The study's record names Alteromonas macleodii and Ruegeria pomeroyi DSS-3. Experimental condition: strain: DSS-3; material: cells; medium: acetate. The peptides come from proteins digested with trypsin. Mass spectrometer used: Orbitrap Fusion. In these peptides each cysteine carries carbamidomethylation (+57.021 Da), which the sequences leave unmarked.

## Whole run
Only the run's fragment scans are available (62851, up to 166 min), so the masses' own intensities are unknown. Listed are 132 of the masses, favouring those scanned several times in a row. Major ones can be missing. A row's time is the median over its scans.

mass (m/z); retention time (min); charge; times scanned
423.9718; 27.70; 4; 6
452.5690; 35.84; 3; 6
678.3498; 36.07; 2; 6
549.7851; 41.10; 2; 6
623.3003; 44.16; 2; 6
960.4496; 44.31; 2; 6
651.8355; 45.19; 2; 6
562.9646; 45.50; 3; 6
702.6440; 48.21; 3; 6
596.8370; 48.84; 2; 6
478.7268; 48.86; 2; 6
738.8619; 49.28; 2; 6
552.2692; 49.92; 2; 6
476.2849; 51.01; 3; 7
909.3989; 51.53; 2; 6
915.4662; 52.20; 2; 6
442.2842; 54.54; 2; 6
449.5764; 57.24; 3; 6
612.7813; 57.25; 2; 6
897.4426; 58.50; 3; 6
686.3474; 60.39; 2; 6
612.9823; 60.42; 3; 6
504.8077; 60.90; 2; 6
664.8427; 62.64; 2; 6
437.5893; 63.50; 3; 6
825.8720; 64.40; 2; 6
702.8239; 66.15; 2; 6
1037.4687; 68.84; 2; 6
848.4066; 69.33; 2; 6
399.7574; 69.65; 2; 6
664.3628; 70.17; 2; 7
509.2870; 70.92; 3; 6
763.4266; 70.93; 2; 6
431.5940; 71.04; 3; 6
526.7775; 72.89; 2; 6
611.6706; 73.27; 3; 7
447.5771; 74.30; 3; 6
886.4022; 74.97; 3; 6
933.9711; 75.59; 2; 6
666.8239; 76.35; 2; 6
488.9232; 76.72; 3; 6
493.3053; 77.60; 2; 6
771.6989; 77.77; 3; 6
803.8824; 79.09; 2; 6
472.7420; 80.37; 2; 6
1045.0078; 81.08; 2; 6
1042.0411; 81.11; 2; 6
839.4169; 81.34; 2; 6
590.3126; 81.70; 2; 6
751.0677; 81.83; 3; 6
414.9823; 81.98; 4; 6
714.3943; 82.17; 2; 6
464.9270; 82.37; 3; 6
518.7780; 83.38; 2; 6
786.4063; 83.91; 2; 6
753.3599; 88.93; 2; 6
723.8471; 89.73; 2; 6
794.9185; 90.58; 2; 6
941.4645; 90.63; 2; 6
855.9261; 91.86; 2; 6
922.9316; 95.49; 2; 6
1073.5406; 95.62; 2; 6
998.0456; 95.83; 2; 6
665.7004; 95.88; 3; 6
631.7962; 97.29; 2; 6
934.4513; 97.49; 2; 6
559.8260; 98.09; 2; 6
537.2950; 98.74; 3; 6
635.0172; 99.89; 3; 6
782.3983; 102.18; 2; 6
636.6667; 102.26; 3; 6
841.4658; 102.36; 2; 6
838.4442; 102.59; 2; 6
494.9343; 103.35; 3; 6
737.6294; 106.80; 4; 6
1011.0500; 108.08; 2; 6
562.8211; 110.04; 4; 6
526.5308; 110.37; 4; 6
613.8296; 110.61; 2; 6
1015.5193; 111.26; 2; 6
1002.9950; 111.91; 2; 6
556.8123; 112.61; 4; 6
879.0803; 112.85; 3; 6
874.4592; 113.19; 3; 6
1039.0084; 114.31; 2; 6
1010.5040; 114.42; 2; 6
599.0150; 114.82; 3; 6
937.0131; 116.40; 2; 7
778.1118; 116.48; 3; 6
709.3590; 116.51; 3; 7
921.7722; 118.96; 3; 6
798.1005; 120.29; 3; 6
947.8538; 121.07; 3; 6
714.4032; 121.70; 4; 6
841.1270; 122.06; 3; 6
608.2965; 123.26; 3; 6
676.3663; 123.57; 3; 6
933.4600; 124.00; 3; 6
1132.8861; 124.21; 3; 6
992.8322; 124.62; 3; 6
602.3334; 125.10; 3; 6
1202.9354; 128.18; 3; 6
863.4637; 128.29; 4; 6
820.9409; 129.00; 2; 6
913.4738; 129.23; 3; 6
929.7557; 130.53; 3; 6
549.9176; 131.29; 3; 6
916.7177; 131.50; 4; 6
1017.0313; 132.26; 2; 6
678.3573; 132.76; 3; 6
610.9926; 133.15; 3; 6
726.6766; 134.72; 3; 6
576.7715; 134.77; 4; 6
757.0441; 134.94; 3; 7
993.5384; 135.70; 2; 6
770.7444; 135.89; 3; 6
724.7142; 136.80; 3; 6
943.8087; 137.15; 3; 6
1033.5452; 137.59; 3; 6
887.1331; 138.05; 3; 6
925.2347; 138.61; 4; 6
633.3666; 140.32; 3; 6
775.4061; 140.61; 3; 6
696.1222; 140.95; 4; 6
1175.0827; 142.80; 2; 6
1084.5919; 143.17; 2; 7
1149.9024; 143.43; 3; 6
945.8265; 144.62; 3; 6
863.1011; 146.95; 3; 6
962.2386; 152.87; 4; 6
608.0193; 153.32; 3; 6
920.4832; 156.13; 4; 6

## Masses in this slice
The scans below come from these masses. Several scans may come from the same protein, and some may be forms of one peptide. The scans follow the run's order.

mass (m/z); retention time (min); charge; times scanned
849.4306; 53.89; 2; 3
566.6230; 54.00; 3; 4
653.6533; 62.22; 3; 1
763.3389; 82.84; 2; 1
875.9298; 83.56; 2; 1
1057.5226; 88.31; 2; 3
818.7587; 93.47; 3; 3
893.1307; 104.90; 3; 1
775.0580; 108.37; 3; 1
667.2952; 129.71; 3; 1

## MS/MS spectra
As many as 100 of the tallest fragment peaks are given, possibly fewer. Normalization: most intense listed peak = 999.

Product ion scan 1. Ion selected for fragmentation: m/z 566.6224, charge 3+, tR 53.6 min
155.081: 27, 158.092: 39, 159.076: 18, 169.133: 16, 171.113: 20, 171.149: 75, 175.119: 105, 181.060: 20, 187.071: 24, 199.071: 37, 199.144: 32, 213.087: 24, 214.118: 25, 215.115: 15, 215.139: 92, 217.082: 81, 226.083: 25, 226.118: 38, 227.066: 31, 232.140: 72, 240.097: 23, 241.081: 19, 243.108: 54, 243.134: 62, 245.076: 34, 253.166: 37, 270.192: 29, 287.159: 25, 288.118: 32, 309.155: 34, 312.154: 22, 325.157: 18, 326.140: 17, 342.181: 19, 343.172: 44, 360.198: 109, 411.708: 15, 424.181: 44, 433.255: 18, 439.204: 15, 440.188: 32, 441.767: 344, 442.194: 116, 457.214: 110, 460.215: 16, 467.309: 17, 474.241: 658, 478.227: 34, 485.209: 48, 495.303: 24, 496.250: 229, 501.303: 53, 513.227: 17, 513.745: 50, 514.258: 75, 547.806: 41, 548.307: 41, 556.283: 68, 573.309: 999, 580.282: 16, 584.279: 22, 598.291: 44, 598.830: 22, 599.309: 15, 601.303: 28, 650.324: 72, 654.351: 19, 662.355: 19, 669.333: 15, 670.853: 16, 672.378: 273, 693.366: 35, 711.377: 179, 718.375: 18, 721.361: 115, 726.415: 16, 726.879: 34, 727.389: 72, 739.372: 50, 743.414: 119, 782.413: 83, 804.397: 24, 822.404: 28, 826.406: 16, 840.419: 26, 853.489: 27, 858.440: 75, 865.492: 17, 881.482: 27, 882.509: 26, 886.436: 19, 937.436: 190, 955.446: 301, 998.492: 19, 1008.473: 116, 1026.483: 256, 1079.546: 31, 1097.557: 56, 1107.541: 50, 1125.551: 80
Peak identities: {"y1+ +R": 175.119, "y2+ +G": 232.140, "y3+ +Q": 360.198, "y4+ +N": 474.241, "y5+ +V": 573.309, "y5++": 287.159, "y6+ +V": 672.378, "y7+ +A": 743.414, "y8+ +D": 858.440, "y13++": 670.853, "y14++ +I": 727.389, "b2+ +ED": 245.076, "b4+ +IR": 514.258, "b7+ +PGA": 739.372, "b8+ +T": 840.419, "b9+ +D": 955.446, "b9++": 478.227, "b10+ +A": 1026.483, "b10++": 513.745, "b11+ +V": 1125.551, "y1-NH3+": 158.092, "y2-NH3+": 215.115, "y3-NH3+": 343.172, "y4-NH3+": 457.214, "y5-NH3+": 556.283, "b2-H2O+": 227.066, "b4-H2O+": 496.250, "b6-H2O+": 650.324, "b7-H2O+": 721.361, "b8-H2O+": 822.404, "b8-H2O++": 411.708, "b9-H2O+": 937.436, "b10-H2O+": 1008.473, "b11-H2O+": 1107.541, "a2+": 217.082, "a7+": 711.377, "a10+": 998.492, "a11+": 1097.557, "int(PG)": 155.081, "int(DA-CO)": 159.076, "int(AV)": 171.113, "int(VV-CO)": 171.149, "int(DA)": 187.071, "int(VV)": 199.144, "int(VN)": 214.118, "int(PGA)": 226.118, "int(NQ)": 243.108, "int(IR)": 270.192, "int(ATD)": 288.118, "int(PGATD)": 442.194, "int(PGATDA)": 513.227}
ID: EDIRPGATDAVVNQGR (0.99)
From: PQQ enzyme repeat family protein (SPO2329, Q5LR03)

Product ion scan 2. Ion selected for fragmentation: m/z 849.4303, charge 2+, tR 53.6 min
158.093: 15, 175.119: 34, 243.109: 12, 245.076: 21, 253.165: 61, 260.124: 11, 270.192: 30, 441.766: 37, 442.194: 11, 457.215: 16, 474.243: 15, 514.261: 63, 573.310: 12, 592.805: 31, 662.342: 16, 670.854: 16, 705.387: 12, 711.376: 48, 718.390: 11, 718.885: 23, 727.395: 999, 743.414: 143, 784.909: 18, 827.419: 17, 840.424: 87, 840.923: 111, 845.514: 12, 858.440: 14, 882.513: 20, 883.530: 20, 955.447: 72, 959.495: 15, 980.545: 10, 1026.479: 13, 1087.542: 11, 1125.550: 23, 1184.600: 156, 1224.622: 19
The same neutral mass as scan 1, in a different charge state and at about the same time. Recurring here: that scan's b11+, y1+, y4+, y5+, y7+, y8+, y13++ and y14++.
Peak identities: {"y1+ +R": 175.119, "y4+ +NQG": 474.243, "y5+ +V": 573.310, "y7+ +AV": 743.414, "y8+ +D": 858.440, "y9+ +T": 959.495, "y11+ +GA": 1087.542, "y12+ +P": 1184.600, "y12++": 592.805, "y13++ +R": 670.854, "y14++ +I": 727.395, "y15++ +D": 784.909, "b2+ +ED": 245.076, "b4+ +IR": 514.261, "b8+": 840.424, "b9+ +D": 955.447, "b10+ +A": 1026.479, "b11+ +V": 1125.550, "b12+ +V": 1224.622, "y1-NH3+": 158.093, "y4-NH3+": 457.215, "y13-NH3++": 662.342, "y14-H2O++": 718.390, "y14-NH3++": 718.885, "parent-NH3++": 840.923, "int(NQ)": 243.109, "int(IR)": 270.192, "int(PGATD)": 442.194}
ID: EDIRPGATDAVVNQGR (0.99)
From: PQQ enzyme repeat family protein (SPO2329, Q5LR03)

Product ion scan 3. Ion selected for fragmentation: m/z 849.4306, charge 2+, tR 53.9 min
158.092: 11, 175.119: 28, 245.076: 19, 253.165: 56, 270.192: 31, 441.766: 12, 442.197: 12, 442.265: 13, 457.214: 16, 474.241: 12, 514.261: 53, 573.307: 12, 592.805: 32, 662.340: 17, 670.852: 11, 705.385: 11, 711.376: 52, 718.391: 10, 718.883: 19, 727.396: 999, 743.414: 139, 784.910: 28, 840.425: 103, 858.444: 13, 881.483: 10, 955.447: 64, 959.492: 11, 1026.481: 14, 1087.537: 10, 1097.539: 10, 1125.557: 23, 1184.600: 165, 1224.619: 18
The same precursor as scan 2 and at about the same time. Shared peaks include that scan's y8+, y9+, y11+, y12+, y12++, y13++, y14++ and y15++.
Peak identities: {"y1+ +R": 175.119, "y4+ +NQG": 474.241, "y5+ +V": 573.307, "y7+ +AV": 743.414, "y8+ +D": 858.444, "y9+ +T": 959.492, "y11+ +GA": 1087.537, "y12+ +P": 1184.600, "y12++": 592.805, "y13++ +R": 670.852, "y14++ +I": 727.396, "y15++ +D": 784.910, "b2+ +ED": 245.076, "b4+ +IR": 514.261, "b8+": 840.425, "b9+ +D": 955.447, "b10+ +A": 1026.481, "b11+ +V": 1125.557, "b12+ +V": 1224.619, "y1-NH3+": 158.092, "y4-NH3+": 457.214, "y13-NH3++": 662.340, "y14-H2O++": 718.391, "y14-NH3++": 718.883, "int(IR)": 270.192}
ID: EDIRPGATDAVVNQGR (0.99)
From: PQQ enzyme repeat family protein (SPO2329, Q5LR03)

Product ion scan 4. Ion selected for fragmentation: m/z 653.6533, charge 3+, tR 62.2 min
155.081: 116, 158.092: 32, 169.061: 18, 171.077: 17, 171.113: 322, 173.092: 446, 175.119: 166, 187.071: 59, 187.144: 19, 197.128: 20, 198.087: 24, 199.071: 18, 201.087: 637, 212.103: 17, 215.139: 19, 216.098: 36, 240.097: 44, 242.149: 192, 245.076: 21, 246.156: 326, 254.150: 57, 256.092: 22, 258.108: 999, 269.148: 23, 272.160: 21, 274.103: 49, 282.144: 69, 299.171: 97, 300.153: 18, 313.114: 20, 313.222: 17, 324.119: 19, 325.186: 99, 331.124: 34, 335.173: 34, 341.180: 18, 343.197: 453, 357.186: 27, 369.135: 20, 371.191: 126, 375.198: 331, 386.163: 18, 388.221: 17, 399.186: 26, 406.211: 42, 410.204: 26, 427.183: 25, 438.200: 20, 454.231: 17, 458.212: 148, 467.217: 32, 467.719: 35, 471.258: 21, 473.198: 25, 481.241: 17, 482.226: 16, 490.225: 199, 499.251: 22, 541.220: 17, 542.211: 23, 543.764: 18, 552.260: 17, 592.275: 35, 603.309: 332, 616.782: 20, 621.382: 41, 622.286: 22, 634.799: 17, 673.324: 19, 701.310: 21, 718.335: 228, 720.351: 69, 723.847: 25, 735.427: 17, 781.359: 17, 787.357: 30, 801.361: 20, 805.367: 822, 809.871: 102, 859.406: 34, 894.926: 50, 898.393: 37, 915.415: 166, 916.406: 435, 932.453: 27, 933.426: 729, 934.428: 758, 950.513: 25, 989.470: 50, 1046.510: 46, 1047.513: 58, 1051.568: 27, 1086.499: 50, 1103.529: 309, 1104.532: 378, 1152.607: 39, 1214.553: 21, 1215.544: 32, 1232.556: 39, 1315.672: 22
Peak identities: {"y3+ +GMK": 335.173, "y4+ +A": 406.211, "y6+ +GE": 592.275, "y9+ +PDK": 932.453, "y10+ +G": 989.470, "y11++ +N": 552.260, "y12+ +E": 1232.556, "y12++": 616.782, "y13++ +L": 673.324, "y14++ +T": 723.847, "y15++ +D": 781.359, "y16++ +G": 809.871, "y17++ +V": 859.406, "y18++ +A": 894.926, "b2+ +AV": 171.113, "b3+ +A": 242.149, "y9-NH3+": 915.415, "y9-NH3++": 458.212, "y12-H2O+": 1214.553, "y16-NH3++": 801.361}
ID: AVAVGDTLENGPDKGEAGMK (0.99)
From: Urea amidolyase-like protein (SPO3660, Q5LMA3)
Another precursor seems to contribute: AEGIQSDLDEAR [z=2] - y1+ 175.119, b2+ 201.087, y2+ 246.156, b3+ 258.108, b4+ 371.191, y3+ 375.198, y4+ 490.225, b5+ 499.251, y5+ 603.309, b7+ 701.310, y6+ 718.335, y7+ 805.367, y8+ 933.426, y9+ 1046.510, y10+ 1103.529

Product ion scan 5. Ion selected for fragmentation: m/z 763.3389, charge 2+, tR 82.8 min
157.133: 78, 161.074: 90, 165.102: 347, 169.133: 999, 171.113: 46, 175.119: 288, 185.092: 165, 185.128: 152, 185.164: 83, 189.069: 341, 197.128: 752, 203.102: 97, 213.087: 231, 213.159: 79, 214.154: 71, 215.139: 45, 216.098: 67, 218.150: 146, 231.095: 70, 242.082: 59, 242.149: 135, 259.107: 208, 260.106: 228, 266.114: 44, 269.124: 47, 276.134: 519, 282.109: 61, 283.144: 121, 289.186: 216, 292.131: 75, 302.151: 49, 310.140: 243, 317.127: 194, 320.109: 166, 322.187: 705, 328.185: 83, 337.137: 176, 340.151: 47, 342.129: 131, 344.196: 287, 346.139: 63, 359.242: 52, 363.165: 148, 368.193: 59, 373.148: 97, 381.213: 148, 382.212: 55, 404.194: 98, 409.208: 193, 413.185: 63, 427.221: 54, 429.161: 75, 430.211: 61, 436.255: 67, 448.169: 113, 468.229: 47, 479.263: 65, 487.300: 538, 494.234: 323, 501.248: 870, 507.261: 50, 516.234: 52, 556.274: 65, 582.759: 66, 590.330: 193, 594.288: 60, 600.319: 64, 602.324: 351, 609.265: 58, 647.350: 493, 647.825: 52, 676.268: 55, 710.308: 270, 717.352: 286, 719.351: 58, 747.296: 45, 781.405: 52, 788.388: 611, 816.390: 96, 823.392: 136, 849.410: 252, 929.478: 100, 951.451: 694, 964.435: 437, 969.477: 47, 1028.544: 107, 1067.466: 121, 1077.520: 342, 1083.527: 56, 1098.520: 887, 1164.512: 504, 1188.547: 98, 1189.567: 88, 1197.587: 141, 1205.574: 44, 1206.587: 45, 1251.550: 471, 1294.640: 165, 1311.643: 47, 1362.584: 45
Peak identities: {"y2+ +AK": 218.150, "y3+ +A": 289.186, "y4+ +F": 436.255, "y6+ +PG": 590.330, "y7+ +G": 647.350, "y9+ +SD": 849.410, "y10+ +D": 964.435, "y11+ +L": 1077.520, "y12+ +Q": 1205.574, "b2+ +MG": 189.069, "b3+ +M": 320.109, "b4+ +Q": 448.169, "y12-NH3+": 1188.547, "y12-H2O++": 594.288, "a2+": 161.074, "y12+ isotope": 1206.587}
ID: MGMQLDSDGPGFAAK via the M+1 peak (0.90)
From: Urea amidolyase-like protein (SPO3660, Q5LMA3)

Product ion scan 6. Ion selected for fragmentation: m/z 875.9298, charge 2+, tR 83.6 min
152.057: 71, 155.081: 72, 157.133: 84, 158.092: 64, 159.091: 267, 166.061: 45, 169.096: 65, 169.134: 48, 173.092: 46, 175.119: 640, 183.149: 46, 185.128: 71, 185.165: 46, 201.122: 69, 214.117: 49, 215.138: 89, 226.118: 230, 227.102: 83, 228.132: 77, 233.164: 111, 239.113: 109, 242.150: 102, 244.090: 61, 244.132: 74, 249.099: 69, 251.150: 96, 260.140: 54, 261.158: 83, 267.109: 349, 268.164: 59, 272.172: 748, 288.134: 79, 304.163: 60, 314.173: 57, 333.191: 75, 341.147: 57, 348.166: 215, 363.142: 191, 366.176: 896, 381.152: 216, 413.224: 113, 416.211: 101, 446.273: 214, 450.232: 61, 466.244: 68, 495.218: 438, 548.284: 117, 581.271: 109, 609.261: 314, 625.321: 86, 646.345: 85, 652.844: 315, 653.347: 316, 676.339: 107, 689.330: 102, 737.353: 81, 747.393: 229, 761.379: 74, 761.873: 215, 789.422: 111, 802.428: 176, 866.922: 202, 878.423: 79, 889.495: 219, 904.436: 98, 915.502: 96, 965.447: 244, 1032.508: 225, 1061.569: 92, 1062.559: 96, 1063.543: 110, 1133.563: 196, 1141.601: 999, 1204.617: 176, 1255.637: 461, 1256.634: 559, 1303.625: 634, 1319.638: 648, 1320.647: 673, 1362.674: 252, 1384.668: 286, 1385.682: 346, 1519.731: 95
Peak identities: {"y1+ +R": 175.119, "y3+ +TH": 413.224, "y5+ +FE": 689.330, "y6+ +L": 802.428, "y7+ +I": 915.502, "y9+ +PE": 1141.601, "y10+ +N": 1255.637, "y11+ +E": 1384.668, "y12++ +H": 761.379, "b3+ +DIH": 366.176, "b4+ +E": 495.218, "b5+ +N": 609.261, "y1-NH3+": 158.092, "b3-H2O+": 348.166, "b11-H2O+": 1319.638, "a2+": 201.122, "parent-NH3++": 866.922, "int(ENP)": 341.147, "int(HEN-H2O)": 363.142, "int(HEN)": 381.152, "y10+ isotope": 1256.634, "b11-H2O+ isotope": 1320.647, "y11+ isotope": 1385.682}
ID: DIHENPEILFETHR via the M+1 peak (0.90)
From: Amidohydrolase family protein (SPO2808, Q5LPP0)

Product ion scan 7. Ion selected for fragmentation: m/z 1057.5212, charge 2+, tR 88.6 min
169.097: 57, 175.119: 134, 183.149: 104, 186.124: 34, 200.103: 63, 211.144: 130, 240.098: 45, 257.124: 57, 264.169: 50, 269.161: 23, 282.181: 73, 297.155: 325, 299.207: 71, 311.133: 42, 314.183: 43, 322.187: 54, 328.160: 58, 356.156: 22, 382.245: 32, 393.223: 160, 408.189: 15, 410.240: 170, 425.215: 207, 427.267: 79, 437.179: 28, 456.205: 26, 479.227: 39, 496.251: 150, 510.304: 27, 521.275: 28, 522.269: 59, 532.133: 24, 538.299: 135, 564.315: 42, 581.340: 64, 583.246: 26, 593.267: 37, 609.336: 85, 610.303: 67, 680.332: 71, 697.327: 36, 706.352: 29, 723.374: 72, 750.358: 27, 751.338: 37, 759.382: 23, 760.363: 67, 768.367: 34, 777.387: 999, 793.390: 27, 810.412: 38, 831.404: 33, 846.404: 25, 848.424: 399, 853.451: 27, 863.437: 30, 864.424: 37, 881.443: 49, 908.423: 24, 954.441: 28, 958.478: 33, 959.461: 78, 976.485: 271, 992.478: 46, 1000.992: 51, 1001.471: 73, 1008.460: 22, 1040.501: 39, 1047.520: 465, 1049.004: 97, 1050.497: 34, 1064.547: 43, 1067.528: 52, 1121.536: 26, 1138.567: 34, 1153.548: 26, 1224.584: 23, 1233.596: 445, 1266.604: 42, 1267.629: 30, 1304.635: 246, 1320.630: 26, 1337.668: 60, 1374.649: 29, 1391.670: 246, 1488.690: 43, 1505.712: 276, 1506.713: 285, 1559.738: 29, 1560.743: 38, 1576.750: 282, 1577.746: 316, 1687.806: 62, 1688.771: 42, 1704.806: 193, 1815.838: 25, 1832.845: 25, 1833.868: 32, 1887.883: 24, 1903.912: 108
Peak identities: {"y1+ +R": 175.119, "y2+ +F": 322.187, "y3+ +A": 393.223, "y4+ +E": 522.269, "y6+ +GT": 680.332, "y7+ +P": 777.387, "y8+ +A": 848.424, "y9+ +Q": 976.485, "y10+ +A": 1047.520, "y11+ +W": 1233.596, "y12+ +A": 1304.635, "y13+ +S": 1391.670, "y14+ +N": 1505.712, "y15+ +A": 1576.750, "y16+ +Q": 1704.806, "y18+ +AQ": 1903.912, "y19++ +P": 1000.992, "b2+ +LP": 211.144, "b3+ +A": 282.181, "b4+ +Q": 410.240, "b5+ +Q": 538.299, "b6+ +A": 609.336, "b7+ +N": 723.374, "b8+ +S": 810.412, "b9+ +A": 881.443, "b10+ +W": 1067.528, "b11+ +A": 1138.567, "b13+ +QA": 1337.668, "y7-H2O+": 759.382, "y7-NH3+": 760.363, "y8-NH3+": 831.404, "y9-H2O+": 958.478, "y9-NH3+": 959.461, "y13-NH3+": 1374.649, "y14-NH3+": 1488.690, "y15-NH3+": 1559.738, "y17-NH3+": 1815.838, "y17-NH3++": 908.423, "y19-NH3++": 992.478, "b3-H2O+": 264.169, "b5-NH3+": 521.275, "b7-NH3+": 706.352, "b8-NH3+": 793.390, "b9-H2O+": 863.437, "b9-NH3+": 864.424, "b10-NH3+": 1050.497, "b11-NH3+": 1121.536, "b13-NH3+": 1320.630, "a2+": 183.149, "a4+": 382.245, "a5+": 510.304, "a6+": 581.340, "a9+": 853.451, "parent-NH3++": 1049.004, "int(PA)": 169.097, "int(AQ)": 200.103, "int(QQ)": 257.124, "int(PAQ)": 297.155, "int(AQQ)": 328.160, "int(PAQQ)": 425.215, "int(PAQQA)": 496.251, "y14+ isotope": 1506.713, "y15-NH3+ isotope": 1560.743, "y15+ isotope": 1577.746}
ID: LPAQQANSAWAQAPGTEAFR (0.99)
From: PQQ enzyme repeat family protein (SPO2329, Q5LR03)

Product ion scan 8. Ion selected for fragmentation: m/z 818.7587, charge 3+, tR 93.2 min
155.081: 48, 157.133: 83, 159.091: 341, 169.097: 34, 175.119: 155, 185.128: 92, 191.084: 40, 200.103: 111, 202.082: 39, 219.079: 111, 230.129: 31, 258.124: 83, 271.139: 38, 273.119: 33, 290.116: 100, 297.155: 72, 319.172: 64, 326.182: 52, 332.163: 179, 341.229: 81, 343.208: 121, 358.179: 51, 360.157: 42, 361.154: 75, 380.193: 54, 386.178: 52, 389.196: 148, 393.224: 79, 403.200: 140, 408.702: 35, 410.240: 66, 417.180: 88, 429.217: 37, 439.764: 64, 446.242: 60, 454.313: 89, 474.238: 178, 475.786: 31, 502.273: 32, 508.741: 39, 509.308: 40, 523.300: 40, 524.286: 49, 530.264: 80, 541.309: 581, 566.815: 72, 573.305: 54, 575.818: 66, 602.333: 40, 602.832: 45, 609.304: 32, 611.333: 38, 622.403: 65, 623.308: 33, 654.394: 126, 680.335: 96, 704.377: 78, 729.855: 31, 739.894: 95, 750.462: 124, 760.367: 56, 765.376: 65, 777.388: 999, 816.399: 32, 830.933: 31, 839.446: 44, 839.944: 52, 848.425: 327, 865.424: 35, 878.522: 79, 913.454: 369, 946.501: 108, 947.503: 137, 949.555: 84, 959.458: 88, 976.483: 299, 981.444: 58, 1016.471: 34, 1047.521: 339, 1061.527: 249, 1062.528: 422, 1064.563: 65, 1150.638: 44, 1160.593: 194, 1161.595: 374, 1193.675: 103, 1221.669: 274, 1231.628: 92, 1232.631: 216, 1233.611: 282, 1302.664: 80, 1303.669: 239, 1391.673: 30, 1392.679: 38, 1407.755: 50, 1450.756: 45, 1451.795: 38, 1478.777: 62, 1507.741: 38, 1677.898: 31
Relative to scan 7, the neutral mass is about 340.23 Da heavier. The peaks in common include that scan's y3+, y6+, y7+, y8+, y9+, y10+, y11+ and y13+. Moved by the same mass: that scan's b3+ to 622.403 (b6+ here), b4+ to 750.462 (b7+ here), b5+ to 878.522 (b8+ here), b6+ to 949.555 (b9+ here), b8+ to 1150.638 (b11+ here).
Peak identities: {"y1+ +R": 175.119, "y3+ +AF": 393.224, "y5+ +TE": 623.308, "y6+ +G": 680.335, "y7+ +P": 777.388, "y7++": 389.196, "y8+ +A": 848.425, "y9+ +Q": 976.483, "y10+ +A": 1047.521, "y11+ +W": 1233.611, "y13+ +SA": 1391.673, "b2+ +AI": 185.128, "b3+ +R": 341.229, "b4+ +L": 454.313, "b6+ +PA": 622.403, "b7+ +Q": 750.462, "b8+ +Q": 878.522, "b8++": 439.764, "b9+ +A": 949.555, "b11+ +NS": 1150.638, "b11++": 575.818, "b12+ +A": 1221.669, "b12++": 611.333, "b13+ +W": 1407.755, "b13++": 704.377, "b14+ +A": 1478.777, "b14++": 739.894, "b16++ +QA": 839.446, "y7-NH3+": 760.367, "y7-H2O++": 380.193, "y9-NH3+": 959.458, "b10-H2O++": 523.300, "b11-H2O++": 566.815, "b12-H2O++": 602.333, "b16-NH3++": 830.933, "a2+": 157.133, "a12+": 1193.675, "int(PG)": 155.081, "int(PA)": 169.097, "int(AQ)": 200.103, "int(NS)": 202.082, "int(AW-CO)": 230.129, "int(AW)": 258.124, "int(AQA)": 271.139, "int(ANS)": 273.119, "int(PAQ)": 297.155, "int(WAQ)": 386.178, "int(LPAQ)": 410.240, "W immonium": 159.091, "b12-H2O++ isotope": 602.832, "b16++ isotope": 839.944, "y13+ isotope": 1392.679}
ID: AIRLPAQQANSAWAQAPGTEAFR (0.99)
From: PQQ enzyme repeat family protein (SPO2329, Q5LR03)
Another precursor seems to contribute: ALM[Oxidation]AAVDEYIPTPAR [z=2] - b3+ 332.163, y3+ 343.208, b4+ 403.200, b5+ 474.238, y5+ 541.309, b6+ 573.305, y6+ 654.394, y8+ 946.501, y9+ 1061.527, y10+ 1160.593, y11+ 1231.628, y12+ 1302.664

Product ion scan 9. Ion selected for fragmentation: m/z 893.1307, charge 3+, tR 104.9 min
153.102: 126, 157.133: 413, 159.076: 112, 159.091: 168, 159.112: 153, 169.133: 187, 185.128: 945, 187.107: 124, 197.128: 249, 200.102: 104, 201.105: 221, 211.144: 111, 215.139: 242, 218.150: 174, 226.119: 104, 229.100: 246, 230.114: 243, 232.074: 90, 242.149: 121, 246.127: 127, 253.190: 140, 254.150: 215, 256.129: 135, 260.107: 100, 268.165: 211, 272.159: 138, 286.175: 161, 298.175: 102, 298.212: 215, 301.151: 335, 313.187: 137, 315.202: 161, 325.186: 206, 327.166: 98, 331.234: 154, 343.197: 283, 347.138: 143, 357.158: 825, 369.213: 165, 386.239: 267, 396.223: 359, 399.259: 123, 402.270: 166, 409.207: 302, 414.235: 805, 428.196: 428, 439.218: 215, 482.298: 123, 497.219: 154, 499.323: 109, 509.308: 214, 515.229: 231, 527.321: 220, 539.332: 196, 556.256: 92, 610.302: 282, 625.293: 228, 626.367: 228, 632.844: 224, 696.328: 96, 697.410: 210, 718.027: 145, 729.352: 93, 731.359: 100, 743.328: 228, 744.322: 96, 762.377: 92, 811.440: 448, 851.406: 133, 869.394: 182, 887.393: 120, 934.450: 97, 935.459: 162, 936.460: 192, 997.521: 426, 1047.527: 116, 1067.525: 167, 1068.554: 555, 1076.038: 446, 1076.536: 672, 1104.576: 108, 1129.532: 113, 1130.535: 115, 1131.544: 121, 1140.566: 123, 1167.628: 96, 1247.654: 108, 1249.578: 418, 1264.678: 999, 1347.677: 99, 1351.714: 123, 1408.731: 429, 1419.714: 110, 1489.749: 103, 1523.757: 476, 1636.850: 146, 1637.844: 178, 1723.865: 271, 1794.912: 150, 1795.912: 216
Peak identities: {"y2+ +AK": 218.150, "y3+ +L": 331.234, "y4+ +A": 402.270, "y5+ +H": 539.332, "y6+ +S": 626.367, "y8+ +NA": 811.440, "y9+ +W": 997.521, "y10+ +A": 1068.554, "y11+ +V": 1167.628, "y12+ +P": 1264.678, "y12++": 632.844, "y13+ +S": 1351.714, "y14+ +G": 1408.731, "y15+ +D": 1523.757, "y15++": 762.377, "y16+ +I": 1636.850, "y17+ +S": 1723.865, "y18+ +A": 1794.912, "y21++ +PMQ": 1076.038, "b2+ +IA": 185.128, "b3+ +L": 298.212, "b4+ +T": 399.259, "b6+ +GA": 527.321, "y12-NH3+": 1247.654, "y21-NH3++": 1067.525, "y23-NH3++": 1131.544, "b6-H2O+": 509.308, "a2+": 157.133, "a6+": 499.323, "int(GAP)": 226.119, "int(TGA)": 230.114, "int(LTG-H2O)": 254.150, "int(PVA)": 268.165, "int(LTG)": 272.159, "int(ALT)": 286.175, "int(TGAP)": 327.166, "int(ALTG)": 343.197, "int(PMQ)": 357.158, "int(APMQ)": 428.196, "int(PMQAS)": 515.229, "W immonium": 159.091, "y21++ isotope": 1076.536, "y16+ isotope": 1637.844, "y18+ isotope": 1795.912}
ID: IALTGAPMQASIDGSPVAWNASHALAK (0.99)
From: Urea amidolyase-like protein (SPO3660, Q5LMA3)

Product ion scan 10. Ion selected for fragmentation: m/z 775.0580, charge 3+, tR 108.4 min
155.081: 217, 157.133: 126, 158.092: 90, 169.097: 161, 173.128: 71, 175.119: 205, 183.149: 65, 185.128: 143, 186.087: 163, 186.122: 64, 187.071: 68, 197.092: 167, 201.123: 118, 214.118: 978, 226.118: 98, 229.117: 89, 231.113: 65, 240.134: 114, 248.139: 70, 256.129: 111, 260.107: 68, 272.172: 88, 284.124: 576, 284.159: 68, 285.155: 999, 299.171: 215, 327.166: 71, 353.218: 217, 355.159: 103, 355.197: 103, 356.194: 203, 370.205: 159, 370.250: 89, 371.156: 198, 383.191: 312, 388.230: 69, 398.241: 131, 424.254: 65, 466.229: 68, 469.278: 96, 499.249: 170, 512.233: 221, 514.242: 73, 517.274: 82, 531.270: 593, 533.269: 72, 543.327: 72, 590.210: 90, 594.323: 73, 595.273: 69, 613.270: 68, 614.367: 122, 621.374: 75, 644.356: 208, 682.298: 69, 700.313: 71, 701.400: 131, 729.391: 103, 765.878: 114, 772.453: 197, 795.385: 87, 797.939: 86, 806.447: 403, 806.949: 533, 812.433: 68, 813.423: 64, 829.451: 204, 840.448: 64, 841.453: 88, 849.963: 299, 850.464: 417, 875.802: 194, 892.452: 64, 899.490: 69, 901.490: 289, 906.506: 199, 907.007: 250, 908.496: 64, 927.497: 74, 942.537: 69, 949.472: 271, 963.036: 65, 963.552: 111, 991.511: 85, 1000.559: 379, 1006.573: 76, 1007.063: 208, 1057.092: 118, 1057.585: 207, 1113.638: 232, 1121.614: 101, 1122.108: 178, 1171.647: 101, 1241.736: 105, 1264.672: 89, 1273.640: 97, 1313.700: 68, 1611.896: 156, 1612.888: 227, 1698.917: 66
Peak identities: nothing assigned
ID: unassigned
Several fragments fit a peptide of similar m/z: VNAIAPGEVETSILSPGTDKIVEKLPMQR [z=4] - y1+ 175.119, b2+ 214.118, b3+ 285.155, b4+ 398.241, b5+ 469.278, y4+ 531.270, y5+ 644.356, y6+ 772.453, y7+ 901.490, y8+ 1000.559, y9+ 1113.638, y10+ 1241.736, y14+ 1611.896, y15+ 1698.917

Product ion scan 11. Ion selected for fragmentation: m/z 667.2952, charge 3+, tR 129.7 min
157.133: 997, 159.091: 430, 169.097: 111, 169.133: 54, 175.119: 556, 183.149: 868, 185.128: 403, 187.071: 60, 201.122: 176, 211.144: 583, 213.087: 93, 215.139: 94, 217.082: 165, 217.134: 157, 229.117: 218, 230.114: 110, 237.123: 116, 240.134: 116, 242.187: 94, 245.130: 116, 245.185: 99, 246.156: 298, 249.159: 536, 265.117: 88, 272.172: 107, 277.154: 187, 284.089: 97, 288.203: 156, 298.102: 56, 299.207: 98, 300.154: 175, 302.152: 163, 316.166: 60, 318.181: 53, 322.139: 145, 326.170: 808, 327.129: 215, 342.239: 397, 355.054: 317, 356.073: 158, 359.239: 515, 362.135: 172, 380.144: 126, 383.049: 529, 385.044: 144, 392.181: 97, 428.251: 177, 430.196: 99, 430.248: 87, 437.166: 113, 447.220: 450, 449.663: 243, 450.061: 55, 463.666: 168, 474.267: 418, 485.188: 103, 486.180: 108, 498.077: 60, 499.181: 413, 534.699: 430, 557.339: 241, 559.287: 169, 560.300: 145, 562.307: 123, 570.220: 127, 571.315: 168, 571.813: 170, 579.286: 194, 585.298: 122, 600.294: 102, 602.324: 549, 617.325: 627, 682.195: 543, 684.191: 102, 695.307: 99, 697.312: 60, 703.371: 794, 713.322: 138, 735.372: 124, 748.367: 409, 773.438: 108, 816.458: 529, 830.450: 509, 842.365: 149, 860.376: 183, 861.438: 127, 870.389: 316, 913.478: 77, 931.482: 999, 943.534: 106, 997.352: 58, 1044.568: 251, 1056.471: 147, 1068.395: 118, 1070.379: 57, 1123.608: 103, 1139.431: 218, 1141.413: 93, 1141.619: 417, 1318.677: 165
Peak identities: nothing assigned
ID: unidentified
Several fragments fit a peptide of similar m/z: LYDTYGFPLDLTQDALR [z=3] - y1+ 175.119, b2+ 277.154, y2+ 288.203, y3+ 359.239, b3+ 392.181, y4+ 474.267, y5+ 602.324, y6+ 703.371, y7+ 816.458, y8+ 931.482, y9+ 1044.568, y10+ 1141.619

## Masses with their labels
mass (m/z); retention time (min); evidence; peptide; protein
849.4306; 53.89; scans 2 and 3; EDIRPGATDAVVNQGR; PQQ enzyme repeat family protein (Q5LR03)
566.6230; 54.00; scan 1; EDIRPGATDAVVNQGR; PQQ enzyme repeat family protein (Q5LR03)
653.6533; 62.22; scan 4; AVAVGDTLENGPDKGEAGMK; Urea amidolyase-like protein (Q5LMA3)
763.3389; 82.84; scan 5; MGMQLDSDGPGFAAK via the M+1 peak; Urea amidolyase-like protein (Q5LMA3)
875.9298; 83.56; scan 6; DIHENPEILFETHR via the M+1 peak; Amidohydrolase family protein (Q5LPP0)
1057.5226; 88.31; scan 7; LPAQQANSAWAQAPGTEAFR; PQQ enzyme repeat family protein (Q5LR03)
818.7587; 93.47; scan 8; AIRLPAQQANSAWAQAPGTEAFR; PQQ enzyme repeat family protein (Q5LR03)
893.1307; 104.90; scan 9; IALTGAPMQASIDGSPVAWNASHALAK; Urea amidolyase-like protein (Q5LMA3)
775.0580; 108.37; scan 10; unassigned; -
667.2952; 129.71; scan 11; unassigned; -

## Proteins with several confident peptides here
- Scans 1, 2, 3, 7 and 8: 3 peptides of PQQ enzyme repeat family protein (SPO2329, Q5LR03). These scans cover residues 23-61 of its 425 residues.
- Scans 4, 5 and 9: 3 peptides of Urea amidolyase-like protein (SPO3660, Q5LMA3). These scans cover residues 71-97, 140-159 and 204-218 of its 332 residues.